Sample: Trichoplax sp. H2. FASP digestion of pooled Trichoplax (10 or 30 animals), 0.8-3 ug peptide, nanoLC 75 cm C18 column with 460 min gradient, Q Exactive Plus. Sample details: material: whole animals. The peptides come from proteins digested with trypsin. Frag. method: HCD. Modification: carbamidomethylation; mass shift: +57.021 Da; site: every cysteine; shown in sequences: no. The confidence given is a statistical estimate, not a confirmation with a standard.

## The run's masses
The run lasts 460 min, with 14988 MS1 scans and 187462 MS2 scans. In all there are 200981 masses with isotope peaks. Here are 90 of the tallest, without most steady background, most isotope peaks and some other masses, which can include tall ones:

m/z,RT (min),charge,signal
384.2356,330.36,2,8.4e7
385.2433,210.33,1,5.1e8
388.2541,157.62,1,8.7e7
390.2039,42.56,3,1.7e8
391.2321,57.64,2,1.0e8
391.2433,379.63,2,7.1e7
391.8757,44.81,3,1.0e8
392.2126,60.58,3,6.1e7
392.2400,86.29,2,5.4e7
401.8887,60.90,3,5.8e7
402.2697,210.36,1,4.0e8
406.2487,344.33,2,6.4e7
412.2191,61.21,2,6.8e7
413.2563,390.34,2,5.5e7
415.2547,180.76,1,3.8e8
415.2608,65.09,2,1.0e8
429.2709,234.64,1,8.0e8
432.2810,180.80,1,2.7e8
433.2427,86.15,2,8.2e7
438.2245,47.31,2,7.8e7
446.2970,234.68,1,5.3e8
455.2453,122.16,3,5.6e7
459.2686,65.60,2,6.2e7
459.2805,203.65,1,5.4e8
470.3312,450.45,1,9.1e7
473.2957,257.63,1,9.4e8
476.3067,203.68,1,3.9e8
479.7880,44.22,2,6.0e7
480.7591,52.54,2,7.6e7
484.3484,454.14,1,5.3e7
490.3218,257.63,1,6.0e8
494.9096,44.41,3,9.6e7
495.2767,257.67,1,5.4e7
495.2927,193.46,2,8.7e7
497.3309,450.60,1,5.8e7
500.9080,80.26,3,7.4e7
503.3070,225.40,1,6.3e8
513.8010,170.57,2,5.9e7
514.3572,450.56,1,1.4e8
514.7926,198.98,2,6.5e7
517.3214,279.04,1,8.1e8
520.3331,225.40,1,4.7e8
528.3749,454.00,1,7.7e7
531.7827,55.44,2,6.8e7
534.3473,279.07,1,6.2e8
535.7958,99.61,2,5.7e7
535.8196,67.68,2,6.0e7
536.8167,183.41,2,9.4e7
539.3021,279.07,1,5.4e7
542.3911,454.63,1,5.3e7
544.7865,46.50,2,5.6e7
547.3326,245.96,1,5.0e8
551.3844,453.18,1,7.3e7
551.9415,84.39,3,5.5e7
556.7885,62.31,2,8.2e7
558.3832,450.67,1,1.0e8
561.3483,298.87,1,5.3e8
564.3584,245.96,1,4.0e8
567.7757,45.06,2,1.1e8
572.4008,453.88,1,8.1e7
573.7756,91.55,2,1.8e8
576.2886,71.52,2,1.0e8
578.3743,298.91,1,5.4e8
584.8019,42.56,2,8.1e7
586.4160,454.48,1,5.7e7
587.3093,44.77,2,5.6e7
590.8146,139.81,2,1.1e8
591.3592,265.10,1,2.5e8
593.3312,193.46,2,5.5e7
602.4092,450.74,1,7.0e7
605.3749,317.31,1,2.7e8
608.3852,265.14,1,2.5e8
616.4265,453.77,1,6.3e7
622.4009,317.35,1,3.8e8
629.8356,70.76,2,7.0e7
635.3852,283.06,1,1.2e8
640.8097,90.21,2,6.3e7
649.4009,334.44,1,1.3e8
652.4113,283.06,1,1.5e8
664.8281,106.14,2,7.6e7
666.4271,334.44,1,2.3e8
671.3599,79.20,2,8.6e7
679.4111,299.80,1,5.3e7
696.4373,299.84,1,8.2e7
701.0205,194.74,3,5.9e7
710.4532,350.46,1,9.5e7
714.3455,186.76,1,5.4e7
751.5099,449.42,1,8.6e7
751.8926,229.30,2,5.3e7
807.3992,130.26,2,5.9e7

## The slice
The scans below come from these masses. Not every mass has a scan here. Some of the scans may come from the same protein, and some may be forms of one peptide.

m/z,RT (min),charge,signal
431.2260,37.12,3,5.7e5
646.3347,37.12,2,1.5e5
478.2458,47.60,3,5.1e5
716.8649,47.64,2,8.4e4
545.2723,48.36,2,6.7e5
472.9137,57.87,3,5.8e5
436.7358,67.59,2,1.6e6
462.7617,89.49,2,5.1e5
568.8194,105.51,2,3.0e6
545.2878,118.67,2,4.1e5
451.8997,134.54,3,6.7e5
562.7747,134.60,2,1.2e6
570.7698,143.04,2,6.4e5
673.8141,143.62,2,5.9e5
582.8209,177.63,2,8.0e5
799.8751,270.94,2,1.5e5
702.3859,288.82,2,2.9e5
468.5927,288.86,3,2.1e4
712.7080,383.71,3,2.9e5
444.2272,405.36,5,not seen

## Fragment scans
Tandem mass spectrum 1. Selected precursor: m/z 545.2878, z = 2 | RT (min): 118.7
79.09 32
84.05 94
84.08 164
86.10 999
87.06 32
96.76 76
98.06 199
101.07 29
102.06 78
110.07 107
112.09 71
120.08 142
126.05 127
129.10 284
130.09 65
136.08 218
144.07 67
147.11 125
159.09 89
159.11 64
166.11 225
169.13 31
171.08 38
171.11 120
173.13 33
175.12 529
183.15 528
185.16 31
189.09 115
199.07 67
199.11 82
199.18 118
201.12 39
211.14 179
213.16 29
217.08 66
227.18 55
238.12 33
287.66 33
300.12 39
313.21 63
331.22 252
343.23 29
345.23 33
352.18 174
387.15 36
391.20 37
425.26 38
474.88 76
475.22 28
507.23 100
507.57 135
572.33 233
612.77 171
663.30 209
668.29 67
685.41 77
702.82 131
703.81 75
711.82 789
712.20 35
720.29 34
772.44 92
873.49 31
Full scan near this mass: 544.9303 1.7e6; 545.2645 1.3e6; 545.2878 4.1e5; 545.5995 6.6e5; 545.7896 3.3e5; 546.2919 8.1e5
Call: DTTSIFIHR (99%)
Matched peaks: y_1 at 175.12, y_3 at 425.26, y_4 at 572.33, y_5 at 685.41, y_6 at 772.44, y_7 at 873.49, b_2 at 217.08, b_2-H2O at 199.07, b_3-H2O at 300.12, b_4-H2O at 387.15, a_2 at 189.09, imm. L/I at 86.10, imm. H at 110.07, imm. R-NH3 at 112.09, imm. F at 120.08

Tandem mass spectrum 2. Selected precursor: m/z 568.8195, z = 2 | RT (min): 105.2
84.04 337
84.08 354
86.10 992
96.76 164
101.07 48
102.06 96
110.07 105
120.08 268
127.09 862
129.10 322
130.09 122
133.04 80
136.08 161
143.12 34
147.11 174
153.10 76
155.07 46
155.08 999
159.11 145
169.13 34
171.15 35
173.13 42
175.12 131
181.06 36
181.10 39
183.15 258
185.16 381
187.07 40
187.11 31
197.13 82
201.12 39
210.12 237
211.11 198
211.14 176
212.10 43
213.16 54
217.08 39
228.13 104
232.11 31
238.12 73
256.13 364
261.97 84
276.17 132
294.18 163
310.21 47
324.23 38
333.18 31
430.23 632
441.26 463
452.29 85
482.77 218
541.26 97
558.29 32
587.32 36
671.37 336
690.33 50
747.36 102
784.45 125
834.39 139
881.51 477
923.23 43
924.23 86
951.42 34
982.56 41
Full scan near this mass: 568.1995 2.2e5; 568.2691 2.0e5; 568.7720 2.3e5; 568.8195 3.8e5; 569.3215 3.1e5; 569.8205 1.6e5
Call: GPTPLLQPGEK (99%)
Matched peaks: y_1 at 147.11, y_3 at 333.18, y_4 at 430.23, y_5 at 558.29, y_6 at 671.37, y_7 at 784.45, y_8 at 881.51, y_8^2 at 441.26, y_9 at 982.56, b_2 at 155.08, b_3 at 256.13, y_1-H2O at 129.10, y_1-NH3 at 130.09, y_5-NH3 at 541.26, y_9-H2O^2 at 482.77, b_3-H2O at 238.12, a_2 at 127.09, a_3 at 228.13, int PL-CO at 183.15, int GE at 187.07, int PL at 211.14, int PLL at 324.23, int PLLQ at 452.29, imm. E-H2O at 84.04, imm. K-NH3 at 84.08, imm. L/I at 86.10, imm. Q at 101.07, imm. E at 102.06

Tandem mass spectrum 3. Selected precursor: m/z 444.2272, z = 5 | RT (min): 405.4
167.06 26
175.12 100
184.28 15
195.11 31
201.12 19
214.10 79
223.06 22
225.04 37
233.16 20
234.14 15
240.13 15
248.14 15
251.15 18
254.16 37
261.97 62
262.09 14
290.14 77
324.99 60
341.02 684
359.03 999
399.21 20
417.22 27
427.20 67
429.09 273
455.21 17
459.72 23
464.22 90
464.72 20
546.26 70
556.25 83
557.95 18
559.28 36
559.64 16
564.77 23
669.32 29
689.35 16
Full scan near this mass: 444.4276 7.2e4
Call: RPYEKEDNLKQFLEHDR (99%)
Matched peaks: y_1 at 175.12, y_2 at 290.14, y_3 at 427.20, y_3^2 at 214.10, y_4 at 556.25, y_5 at 669.32, y_13^3 at 557.95, b_2 at 254.16, b_3 at 417.22, b_4 at 546.26, b_7^2 at 459.72, b_3-H2O at 399.21, b_9-NH3^2 at 564.77

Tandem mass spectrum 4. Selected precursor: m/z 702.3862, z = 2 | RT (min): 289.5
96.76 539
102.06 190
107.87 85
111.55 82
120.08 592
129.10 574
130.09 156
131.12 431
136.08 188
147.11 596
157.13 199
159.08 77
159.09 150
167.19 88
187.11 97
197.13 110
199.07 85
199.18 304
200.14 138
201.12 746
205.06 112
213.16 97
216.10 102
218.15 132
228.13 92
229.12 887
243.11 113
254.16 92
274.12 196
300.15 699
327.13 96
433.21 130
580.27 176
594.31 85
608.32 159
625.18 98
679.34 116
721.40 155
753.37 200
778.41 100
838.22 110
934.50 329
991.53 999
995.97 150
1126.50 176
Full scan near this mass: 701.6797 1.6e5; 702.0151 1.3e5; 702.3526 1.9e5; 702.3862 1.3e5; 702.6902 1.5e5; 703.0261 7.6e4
Call: DLAIGNVLNVYGR (99%)
Matched peaks: y_5 at 608.32, y_6 at 721.40, y_8 at 934.50, y_9 at 991.53, b_2 at 229.12, b_3 at 300.15, a_2 at 201.12, imm. Y at 136.08

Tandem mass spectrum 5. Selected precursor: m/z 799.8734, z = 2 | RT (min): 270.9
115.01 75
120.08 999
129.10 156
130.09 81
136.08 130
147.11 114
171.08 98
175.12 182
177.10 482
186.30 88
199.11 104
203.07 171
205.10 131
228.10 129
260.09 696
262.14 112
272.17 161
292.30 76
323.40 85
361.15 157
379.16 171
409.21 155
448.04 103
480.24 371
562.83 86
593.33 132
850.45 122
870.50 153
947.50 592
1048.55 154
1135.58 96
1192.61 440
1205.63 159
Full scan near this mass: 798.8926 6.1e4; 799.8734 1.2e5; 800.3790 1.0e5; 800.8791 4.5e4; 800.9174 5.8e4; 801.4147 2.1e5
Call: SDGFGSTPAWIAFDK (90%)
Matched peaks: y_1 at 147.11, y_2 at 262.14, y_3 at 409.21, y_4 at 480.24, y_5 at 593.33, y_7 at 850.45, y_8 at 947.50, y_9 at 1048.55, y_10 at 1135.58, y_11 at 1192.61, b_2 at 203.07, b_3 at 260.09, y_1-H2O at 129.10, y_1-NH3 at 130.09, int GF-CO at 177.10, int TP at 199.11, int GF at 205.10, imm. F at 120.08

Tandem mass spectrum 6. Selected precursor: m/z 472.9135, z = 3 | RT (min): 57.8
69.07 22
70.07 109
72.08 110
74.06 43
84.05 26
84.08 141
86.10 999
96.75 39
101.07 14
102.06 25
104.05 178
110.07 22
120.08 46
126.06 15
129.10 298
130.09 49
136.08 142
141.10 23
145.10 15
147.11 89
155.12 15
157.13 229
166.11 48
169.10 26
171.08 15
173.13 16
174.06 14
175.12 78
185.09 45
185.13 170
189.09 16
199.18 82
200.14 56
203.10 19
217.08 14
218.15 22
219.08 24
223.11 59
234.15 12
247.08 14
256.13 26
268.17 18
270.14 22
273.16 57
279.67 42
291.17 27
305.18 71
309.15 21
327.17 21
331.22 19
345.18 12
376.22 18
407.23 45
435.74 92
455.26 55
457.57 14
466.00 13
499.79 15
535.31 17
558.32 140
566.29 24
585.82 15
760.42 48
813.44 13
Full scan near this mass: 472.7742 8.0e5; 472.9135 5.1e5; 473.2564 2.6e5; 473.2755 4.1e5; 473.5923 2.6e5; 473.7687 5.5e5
Call: MDTAKPIDVDRR (99%)
Matched peaks: y_1 at 175.12, y_2 at 331.22, y_2^2 at 166.11, y_4^2 at 273.16, y_7^2 at 435.74, y_8^2 at 499.79, y_9^2 at 535.31, b_2 at 247.08, a_2 at 219.08, int DT-CO at 189.09, int AK at 200.14, int DT at 217.08, imm. P at 70.07, imm. V at 72.08, imm. T at 74.06, imm. K-NH3 at 84.08, imm. L/I at 86.10, imm. M at 104.05

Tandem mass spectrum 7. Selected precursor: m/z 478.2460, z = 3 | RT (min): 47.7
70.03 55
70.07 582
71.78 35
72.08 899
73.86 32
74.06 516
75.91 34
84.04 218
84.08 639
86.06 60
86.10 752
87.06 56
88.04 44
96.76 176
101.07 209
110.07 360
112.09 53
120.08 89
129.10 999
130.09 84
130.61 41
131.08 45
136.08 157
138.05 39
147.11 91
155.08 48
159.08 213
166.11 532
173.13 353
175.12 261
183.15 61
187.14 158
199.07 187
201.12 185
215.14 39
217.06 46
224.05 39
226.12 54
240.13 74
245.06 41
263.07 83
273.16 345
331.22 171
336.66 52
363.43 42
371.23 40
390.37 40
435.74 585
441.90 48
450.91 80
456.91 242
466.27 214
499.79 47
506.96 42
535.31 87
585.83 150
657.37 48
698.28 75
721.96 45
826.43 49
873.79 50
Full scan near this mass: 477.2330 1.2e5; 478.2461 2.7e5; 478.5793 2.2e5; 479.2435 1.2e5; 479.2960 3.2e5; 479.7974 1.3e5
Compared with scan 6, the neutral mass is about 16.00 Da heavier. The peaks in common include scan 6's y_1, y_2, y_2^2, y_4^2, y_7^2, y_8^2 and y_9^2. Shifted by that mass: scan 6's b_2 to 263.07.
Call: M[Oxidation]DTAKPIDVDRR (99%)
Matched peaks: y_1 at 175.12, y_2 at 331.22, y_2^2 at 166.11, y_4^2 at 273.16, y_7^2 at 435.74, y_8^2 at 499.79, y_9^2 at 535.31, y_10^2 at 585.83, b_2 at 263.07, b_2-CH4SO at 199.07, b_2-H2O at 245.06, precursor-CH4SO^3 at 456.91, imm. P at 70.07, imm. V at 72.08, imm. T at 74.06, imm. K-NH3 at 84.08, imm. L/I at 86.10, imm. D at 88.04, imm. R-NH3 at 112.09

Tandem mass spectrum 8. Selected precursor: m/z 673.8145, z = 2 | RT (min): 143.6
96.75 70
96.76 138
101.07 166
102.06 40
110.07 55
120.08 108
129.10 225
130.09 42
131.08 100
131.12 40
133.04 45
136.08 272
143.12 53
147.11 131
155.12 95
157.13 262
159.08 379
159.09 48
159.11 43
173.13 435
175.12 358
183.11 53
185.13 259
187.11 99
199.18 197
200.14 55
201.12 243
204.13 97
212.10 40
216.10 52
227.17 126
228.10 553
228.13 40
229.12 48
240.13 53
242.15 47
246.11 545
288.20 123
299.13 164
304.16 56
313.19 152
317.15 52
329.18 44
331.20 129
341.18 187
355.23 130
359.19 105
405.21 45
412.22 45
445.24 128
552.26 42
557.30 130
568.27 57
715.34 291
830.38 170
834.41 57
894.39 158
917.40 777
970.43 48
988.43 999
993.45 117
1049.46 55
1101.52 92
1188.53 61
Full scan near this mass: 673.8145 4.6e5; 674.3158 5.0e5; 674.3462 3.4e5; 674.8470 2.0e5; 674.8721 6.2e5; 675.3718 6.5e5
Call: TGSIASDFYTER (99%)
Matched peaks: y_1 at 175.12, y_2 at 304.16, y_3 at 405.21, y_4 at 568.27, y_5 at 715.34, y_7 at 917.40, y_8 at 988.43, y_9 at 1101.52, b_2 at 159.08, b_3 at 246.11, b_4 at 359.19, y_8-H2O at 970.43, b_3-H2O at 228.10, b_4-H2O at 341.18, b_5-H2O at 412.22, a_2 at 131.08, a_4 at 331.20, int IA-CO at 157.13, int SI-CO at 173.13, int SI-H2O at 183.11, int IA at 185.13, int SI at 201.12, int GSIA at 329.18, imm. E at 102.06, imm. F at 120.08, imm. Y at 136.08

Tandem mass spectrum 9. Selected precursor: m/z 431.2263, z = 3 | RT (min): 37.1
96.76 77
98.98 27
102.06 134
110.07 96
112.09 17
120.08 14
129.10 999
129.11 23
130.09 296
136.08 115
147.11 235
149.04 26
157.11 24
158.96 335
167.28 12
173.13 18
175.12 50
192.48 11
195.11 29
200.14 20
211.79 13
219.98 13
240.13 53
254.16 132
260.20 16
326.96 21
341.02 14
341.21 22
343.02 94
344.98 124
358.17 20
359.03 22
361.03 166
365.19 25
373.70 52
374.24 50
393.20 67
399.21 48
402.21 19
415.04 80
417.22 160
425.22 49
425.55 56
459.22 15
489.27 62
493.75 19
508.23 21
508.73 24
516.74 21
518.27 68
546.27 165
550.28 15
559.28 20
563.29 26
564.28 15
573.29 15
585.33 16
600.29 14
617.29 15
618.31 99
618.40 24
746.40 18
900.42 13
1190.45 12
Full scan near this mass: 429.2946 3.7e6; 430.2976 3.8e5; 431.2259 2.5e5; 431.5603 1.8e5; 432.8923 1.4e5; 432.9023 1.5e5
Against scan 3, this peptide measures about 925.44 Da lighter. The peaks in common include scan 3's b_2, b_3 and b_4.
Call: RPYEKEDNLK (99%)
Matched peaks: y_1 at 147.11, y_2 at 260.20, y_3 at 374.24, y_4 at 489.27, y_5 at 618.31, y_6 at 746.40, y_6^2 at 373.70, b_2 at 254.16, b_3 at 417.22, b_4 at 546.27, b_6^2 at 402.21, b_8^2 at 516.74, y_1-H2O at 129.10, y_1-NH3 at 130.09, y_5-H2O at 600.29, y_6-NH3^2 at 365.19, y_9-H2O^2 at 559.28, b_3-H2O at 399.21, b_6-H2O^2 at 393.20, b_7-H2O at 900.42, b_8-NH3^2 at 508.23, b_9-H2O^2 at 564.28, a_1 at 129.11, a_4 at 518.27, precursor-H2O^3 at 425.22, precursor-NH3^3 at 425.55, imm. E at 102.06, imm. R-NH3 at 112.09, imm. Y at 136.08, b_8-NH3^2+i at 508.73

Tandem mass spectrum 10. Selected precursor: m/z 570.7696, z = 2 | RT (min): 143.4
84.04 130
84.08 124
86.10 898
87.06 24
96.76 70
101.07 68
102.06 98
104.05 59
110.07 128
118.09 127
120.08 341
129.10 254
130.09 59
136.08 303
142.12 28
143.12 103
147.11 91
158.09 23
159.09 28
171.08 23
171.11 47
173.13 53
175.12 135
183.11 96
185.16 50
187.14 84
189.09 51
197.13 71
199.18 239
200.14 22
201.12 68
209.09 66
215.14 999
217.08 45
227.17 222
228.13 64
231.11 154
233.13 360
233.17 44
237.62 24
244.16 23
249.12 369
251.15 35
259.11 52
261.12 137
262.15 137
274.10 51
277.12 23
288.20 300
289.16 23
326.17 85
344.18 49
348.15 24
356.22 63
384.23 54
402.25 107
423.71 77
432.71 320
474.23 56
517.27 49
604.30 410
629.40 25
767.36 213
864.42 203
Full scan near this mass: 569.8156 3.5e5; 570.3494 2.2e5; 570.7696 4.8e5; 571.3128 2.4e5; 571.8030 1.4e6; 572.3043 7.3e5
Call: EFPYSDINR (99%)
Matched peaks: y_1 at 175.12, y_2 at 289.16, y_3 at 402.25, y_4 at 517.27, y_5 at 604.30, y_6 at 767.36, y_7 at 864.42, y_7^2 at 432.71, b_2 at 277.12, y_1-NH3 at 158.09, y_3-H2O at 384.23, y_7-H2O^2 at 423.71, b_2-H2O at 259.11, a_1 at 102.06, a_2 at 249.12, int IN-CO at 200.14, int IN at 228.13, int PY-CO at 233.13, int PY at 261.12, int PYS at 348.15, imm. E-H2O at 84.04, imm. L/I at 86.10, imm. N at 87.06, imm. F at 120.08, imm. Y at 136.08

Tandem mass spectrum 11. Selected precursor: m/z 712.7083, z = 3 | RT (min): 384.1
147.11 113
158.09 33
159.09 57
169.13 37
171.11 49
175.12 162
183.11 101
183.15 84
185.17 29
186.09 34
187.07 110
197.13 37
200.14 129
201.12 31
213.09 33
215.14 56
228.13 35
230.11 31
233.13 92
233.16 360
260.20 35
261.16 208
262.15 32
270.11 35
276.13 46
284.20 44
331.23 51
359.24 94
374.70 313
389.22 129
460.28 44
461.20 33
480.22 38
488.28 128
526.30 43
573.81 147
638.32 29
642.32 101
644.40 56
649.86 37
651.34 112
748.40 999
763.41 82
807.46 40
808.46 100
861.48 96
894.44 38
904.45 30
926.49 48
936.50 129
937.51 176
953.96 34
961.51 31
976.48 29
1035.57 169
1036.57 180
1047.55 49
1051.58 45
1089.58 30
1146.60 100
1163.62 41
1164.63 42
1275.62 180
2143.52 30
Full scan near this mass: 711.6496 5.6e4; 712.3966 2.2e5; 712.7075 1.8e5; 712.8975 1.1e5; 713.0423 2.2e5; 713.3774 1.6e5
Call: GLLINHDPTGAGEIPYEALR (99%)
Matched peaks: y_1 at 175.12, y_3 at 359.24, y_4 at 488.28, y_5 at 651.34, y_6 at 748.40, y_6^2 at 374.70, y_7 at 861.48, y_9 at 1047.55, b_2 at 171.11, b_3 at 284.20, b_7 at 763.41, b_9 at 961.51, b_11 at 1089.58, b_12 at 1146.60, b_13 at 1275.62, b_13^2 at 638.32, y_1-NH3 at 158.09, int GAG at 186.09, int GE at 187.07, int IN-CO at 200.14, int DP at 213.09, int IN at 228.13, int TGA at 230.11, int PYEA at 461.20, int INHD at 480.22

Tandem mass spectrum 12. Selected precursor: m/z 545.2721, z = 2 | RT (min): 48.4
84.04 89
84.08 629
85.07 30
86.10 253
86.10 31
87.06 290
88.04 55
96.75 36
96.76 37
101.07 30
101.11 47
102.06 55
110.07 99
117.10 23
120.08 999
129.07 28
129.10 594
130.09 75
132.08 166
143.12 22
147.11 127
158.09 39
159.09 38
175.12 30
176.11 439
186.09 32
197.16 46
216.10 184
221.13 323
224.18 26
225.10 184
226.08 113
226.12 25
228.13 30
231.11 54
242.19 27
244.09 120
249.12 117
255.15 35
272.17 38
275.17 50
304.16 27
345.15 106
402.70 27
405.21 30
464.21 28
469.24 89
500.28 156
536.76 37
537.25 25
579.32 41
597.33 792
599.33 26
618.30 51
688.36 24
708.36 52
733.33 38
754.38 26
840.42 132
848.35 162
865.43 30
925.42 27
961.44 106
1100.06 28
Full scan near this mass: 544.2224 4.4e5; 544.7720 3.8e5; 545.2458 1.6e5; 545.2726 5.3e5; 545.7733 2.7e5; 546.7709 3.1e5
Call: KLDDSMQPR (90%)
Matched peaks: y_1 at 175.12, y_2 at 272.17, y_5 at 618.30, y_6 at 733.33, y_7 at 848.35, y_8 at 961.44, b_2 at 242.19, y_1-NH3 at 158.09, y_2-NH3 at 255.15, b_2-H2O at 224.18, a_1 at 101.11, precursor-NH3^2 at 536.76, imm. Q-NH3 at 84.04, imm. K-NH3 at 84.08, imm. L/I at 86.10, imm. D at 88.04, imm. Q at 101.07
Likely also present: FTNEPPQGAK [z=2] - y_1 at 147.11, b_2 at 249.12, y_3 at 275.17, y_5 at 500.28, y_6 at 597.33, y_8 at 840.42

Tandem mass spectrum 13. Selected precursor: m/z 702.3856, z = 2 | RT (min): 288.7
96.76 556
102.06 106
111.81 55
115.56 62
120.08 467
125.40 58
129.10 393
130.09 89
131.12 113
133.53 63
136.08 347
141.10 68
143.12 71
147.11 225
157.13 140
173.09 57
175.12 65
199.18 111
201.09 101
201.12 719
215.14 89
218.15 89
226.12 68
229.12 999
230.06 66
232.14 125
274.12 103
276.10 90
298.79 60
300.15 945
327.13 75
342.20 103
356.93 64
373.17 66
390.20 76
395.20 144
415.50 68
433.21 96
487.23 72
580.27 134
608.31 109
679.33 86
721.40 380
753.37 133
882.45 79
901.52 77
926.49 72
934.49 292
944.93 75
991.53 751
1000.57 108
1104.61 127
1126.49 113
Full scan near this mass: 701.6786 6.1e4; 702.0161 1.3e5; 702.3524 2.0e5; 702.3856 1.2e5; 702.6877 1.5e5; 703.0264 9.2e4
Same precursor as scan 4. Recurring here: scan 4's b_2, b_3, y_5, y_6 and y_9.
Call: DLAIGNVLNVYGR (99%)
Matched peaks: y_1 at 175.12, y_2 at 232.14, y_3 at 395.20, y_5 at 608.31, y_6 at 721.40, y_9 at 991.53, y_10 at 1104.61, b_2 at 229.12, b_3 at 300.15, a_2 at 201.12, imm. Y at 136.08

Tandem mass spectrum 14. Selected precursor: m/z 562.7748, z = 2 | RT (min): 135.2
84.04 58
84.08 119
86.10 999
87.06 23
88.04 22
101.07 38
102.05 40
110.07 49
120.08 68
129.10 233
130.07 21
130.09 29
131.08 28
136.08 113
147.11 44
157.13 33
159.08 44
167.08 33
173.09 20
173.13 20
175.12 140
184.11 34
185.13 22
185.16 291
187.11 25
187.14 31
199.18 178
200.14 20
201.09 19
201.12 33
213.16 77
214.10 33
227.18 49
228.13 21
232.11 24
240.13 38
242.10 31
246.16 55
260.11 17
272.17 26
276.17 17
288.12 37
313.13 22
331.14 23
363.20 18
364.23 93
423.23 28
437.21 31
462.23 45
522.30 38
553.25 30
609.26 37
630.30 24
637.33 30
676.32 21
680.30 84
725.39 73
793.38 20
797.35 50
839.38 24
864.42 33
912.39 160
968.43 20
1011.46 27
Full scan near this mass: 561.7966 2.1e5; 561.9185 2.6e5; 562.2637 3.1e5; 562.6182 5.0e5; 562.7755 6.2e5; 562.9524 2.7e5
Call: IVDCDVFTR (99%)
Matched peaks: y_1 at 175.12, y_2 at 276.17, y_3 at 423.23, y_4 at 522.30, y_5 at 637.33, y_6 at 797.35, y_7 at 912.39, y_8 at 1011.46, b_2 at 213.16, a_2 at 185.16, imm. L/I at 86.10, imm. D at 88.04, imm. F at 120.08

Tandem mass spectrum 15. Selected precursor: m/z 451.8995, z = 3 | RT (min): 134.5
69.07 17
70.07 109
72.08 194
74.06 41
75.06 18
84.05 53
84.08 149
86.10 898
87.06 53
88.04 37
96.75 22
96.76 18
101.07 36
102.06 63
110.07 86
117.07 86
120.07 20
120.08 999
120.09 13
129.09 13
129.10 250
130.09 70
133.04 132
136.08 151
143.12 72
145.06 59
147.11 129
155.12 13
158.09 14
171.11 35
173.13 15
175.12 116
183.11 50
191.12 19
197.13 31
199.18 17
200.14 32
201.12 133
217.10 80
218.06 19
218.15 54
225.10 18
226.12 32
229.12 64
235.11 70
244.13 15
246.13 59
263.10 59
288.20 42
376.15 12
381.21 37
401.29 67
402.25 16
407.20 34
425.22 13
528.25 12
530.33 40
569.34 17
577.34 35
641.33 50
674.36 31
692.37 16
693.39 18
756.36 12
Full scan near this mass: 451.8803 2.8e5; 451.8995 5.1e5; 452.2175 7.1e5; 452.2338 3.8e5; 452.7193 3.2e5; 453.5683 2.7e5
Call: SGCLDKYELLR (99%)
Matched peaks: y_1 at 175.12, y_2 at 288.20, y_3 at 401.29, y_4 at 530.33, y_5 at 693.39, b_2 at 145.06, y_1-NH3 at 158.09, y_6-H2O^2 at 402.25, a_2 at 117.07, imm. E-H2O at 84.05, imm. K-NH3 at 84.08, imm. L/I at 86.10, imm. D at 88.04, imm. E at 102.06, imm. C(cam) at 133.04, imm. Y at 136.08

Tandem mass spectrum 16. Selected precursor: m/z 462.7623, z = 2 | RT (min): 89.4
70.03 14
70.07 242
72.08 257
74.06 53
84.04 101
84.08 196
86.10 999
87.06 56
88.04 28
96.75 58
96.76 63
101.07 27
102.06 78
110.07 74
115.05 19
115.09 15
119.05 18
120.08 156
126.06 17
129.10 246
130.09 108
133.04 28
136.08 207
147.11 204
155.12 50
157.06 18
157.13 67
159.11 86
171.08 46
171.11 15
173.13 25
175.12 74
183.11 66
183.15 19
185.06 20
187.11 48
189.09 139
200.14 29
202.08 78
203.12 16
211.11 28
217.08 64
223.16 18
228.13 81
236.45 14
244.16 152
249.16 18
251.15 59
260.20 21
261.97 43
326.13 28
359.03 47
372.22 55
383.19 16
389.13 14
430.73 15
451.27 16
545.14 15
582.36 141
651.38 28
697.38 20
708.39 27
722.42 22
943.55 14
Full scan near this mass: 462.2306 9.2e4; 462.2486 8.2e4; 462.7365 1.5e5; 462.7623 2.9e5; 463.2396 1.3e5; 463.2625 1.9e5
Call: LNDPIGAPK (98%)
Matched peaks: y_1 at 147.11, y_2 at 244.16, y_4 at 372.22, y_6 at 582.36, y_7 at 697.38, b_2 at 228.13, y_1-H2O at 129.10, y_1-NH3 at 130.09, b_2-NH3 at 211.11, b_3-NH3 at 326.13, a_2 at 200.14, int IG at 171.11, int DPIG at 383.19, imm. P at 70.07, imm. K-NH3 at 84.08, imm. L/I at 86.10, imm. N at 87.06, imm. D at 88.04

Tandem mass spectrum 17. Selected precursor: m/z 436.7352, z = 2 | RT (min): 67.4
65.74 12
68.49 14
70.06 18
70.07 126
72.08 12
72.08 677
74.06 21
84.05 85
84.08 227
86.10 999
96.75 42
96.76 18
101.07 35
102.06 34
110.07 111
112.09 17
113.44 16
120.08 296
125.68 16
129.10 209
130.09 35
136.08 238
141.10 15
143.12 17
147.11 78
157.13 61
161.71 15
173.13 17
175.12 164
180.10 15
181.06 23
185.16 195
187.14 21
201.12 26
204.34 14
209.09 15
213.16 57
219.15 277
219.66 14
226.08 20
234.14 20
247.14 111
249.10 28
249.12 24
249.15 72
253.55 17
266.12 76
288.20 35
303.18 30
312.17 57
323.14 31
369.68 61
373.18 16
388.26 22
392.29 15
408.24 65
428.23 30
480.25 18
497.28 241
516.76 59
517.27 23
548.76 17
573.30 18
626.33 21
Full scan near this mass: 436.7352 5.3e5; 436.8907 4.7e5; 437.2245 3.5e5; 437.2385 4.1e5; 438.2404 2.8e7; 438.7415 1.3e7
Call: VFEPPQR (80%)
Matched peaks: y_1 at 175.12, y_2 at 303.18, y_4 at 497.28, y_4^2 at 249.15, y_5 at 626.33, b_2 at 247.14, a_2 at 219.15, imm. P at 70.07, imm. V at 72.08, imm. E-H2O at 84.05, imm. Q at 101.07, imm. E at 102.06, imm. R-NH3 at 112.09, imm. F at 120.08

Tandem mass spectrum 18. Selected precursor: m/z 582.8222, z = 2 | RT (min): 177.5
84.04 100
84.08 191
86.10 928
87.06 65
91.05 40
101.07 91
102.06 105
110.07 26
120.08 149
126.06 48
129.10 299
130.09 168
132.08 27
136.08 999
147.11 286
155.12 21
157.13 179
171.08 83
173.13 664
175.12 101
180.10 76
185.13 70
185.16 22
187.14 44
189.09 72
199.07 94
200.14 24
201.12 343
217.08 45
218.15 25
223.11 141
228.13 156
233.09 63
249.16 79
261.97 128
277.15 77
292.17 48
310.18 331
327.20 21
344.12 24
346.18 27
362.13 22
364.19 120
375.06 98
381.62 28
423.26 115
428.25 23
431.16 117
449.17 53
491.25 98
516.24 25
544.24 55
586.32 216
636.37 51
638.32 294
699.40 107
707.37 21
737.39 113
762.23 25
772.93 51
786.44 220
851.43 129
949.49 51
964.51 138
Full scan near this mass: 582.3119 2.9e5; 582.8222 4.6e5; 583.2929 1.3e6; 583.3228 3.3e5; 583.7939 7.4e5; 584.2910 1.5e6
Call: TVLNVFGTASR (99%)
Matched peaks: y_1 at 175.12, y_5 at 491.25, y_6 at 638.32, y_7 at 737.39, y_8 at 851.43, y_9 at 964.51, b_2 at 201.12, b_4 at 428.25, a_2 at 173.13, int VLN at 327.20, imm. L/I at 86.10, imm. N at 87.06, imm. F at 120.08
Likely also present: ESYSIYIYK [z=2] - y_1 at 147.11, b_2 at 217.08, y_2 at 310.18, y_3 at 423.26, y_4 at 586.32, y_5 at 699.40, y_6 at 786.44

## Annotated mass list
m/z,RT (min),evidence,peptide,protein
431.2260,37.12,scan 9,RPYEKEDNLK,EF-hand domain-containing family member C2 (B3RTZ8)
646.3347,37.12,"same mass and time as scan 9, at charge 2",RPYEKEDNLK,EF-hand domain-containing family member C2 (B3RTZ8)
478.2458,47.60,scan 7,M[Oxidation]DTAKPIDVDRR,EF-hand domain-containing family member C2 (B3RTZ8)
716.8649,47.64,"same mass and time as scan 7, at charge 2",M[Oxidation]DTAKPIDVDRR,EF-hand domain-containing family member C2 (B3RTZ8)
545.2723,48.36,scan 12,KLDDSMQPR,EF-hand domain-containing family member C2 (B3RTZ8)
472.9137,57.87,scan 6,MDTAKPIDVDRR,EF-hand domain-containing family member C2 (B3RTZ8)
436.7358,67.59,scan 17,VFEPPQR (uncertain),"EF-hand domain-containing family member C2 (B3RTZ8), if the peptide is right"
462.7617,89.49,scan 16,LNDPIGAPK,EF-hand domain-containing family member C2 (B3RTZ8)
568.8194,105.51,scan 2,GPTPLLQPGEK,EF-hand domain-containing family member C2 (B3RTZ8)
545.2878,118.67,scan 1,DTTSIFIHR,EF-hand domain-containing family member C2 (B3RTZ8)
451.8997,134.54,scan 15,SGCLDKYELLR,EF-hand domain-containing family member C2 (B3RTZ8)
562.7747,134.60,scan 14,IVDCDVFTR,EF-hand domain-containing family member C2 (B3RTZ8)
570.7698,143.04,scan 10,EFPYSDINR,EF-hand domain-containing family member C2 (B3RTZ8)
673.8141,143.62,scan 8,TGSIASDFYTER,EF-hand domain-containing family member C2 (B3RTZ8)
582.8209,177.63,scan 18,TVLNVFGTASR,EF-hand domain-containing family member C2 (B3RTZ8)
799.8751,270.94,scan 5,SDGFGSTPAWIAFDK,EF-hand domain-containing family member C2 (B3RTZ8)
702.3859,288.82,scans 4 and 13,DLAIGNVLNVYGR,EF-hand domain-containing family member C2 (B3RTZ8)
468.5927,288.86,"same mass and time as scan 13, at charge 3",DLAIGNVLNVYGR,EF-hand domain-containing family member C2 (B3RTZ8)
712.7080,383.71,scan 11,GLLINHDPTGAGEIPYEALR,EF-hand domain-containing family member C2 (B3RTZ8)
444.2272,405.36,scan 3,RPYEKEDNLKQFLEHDR,EF-hand domain-containing family member C2 (B3RTZ8)

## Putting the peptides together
- Scans 1, 2, 3, 4, 5, 6, 7, 8, 9, 10, 11, 12, 13, 14, 15, 16 and 18: 15 peptides of EF-hand domain-containing family member C2 (TRIADDRAFT_56103, B3RTZ8, Trichoplax adhaerens). These scans cover residues 64-78, 169-177, 187-195, 204-229, 275-283, 289-299, 303-313, 324-348, 439-450, 536-544, 561-580 and 646-656 of its 751 residues. Scan 17 may belong here too.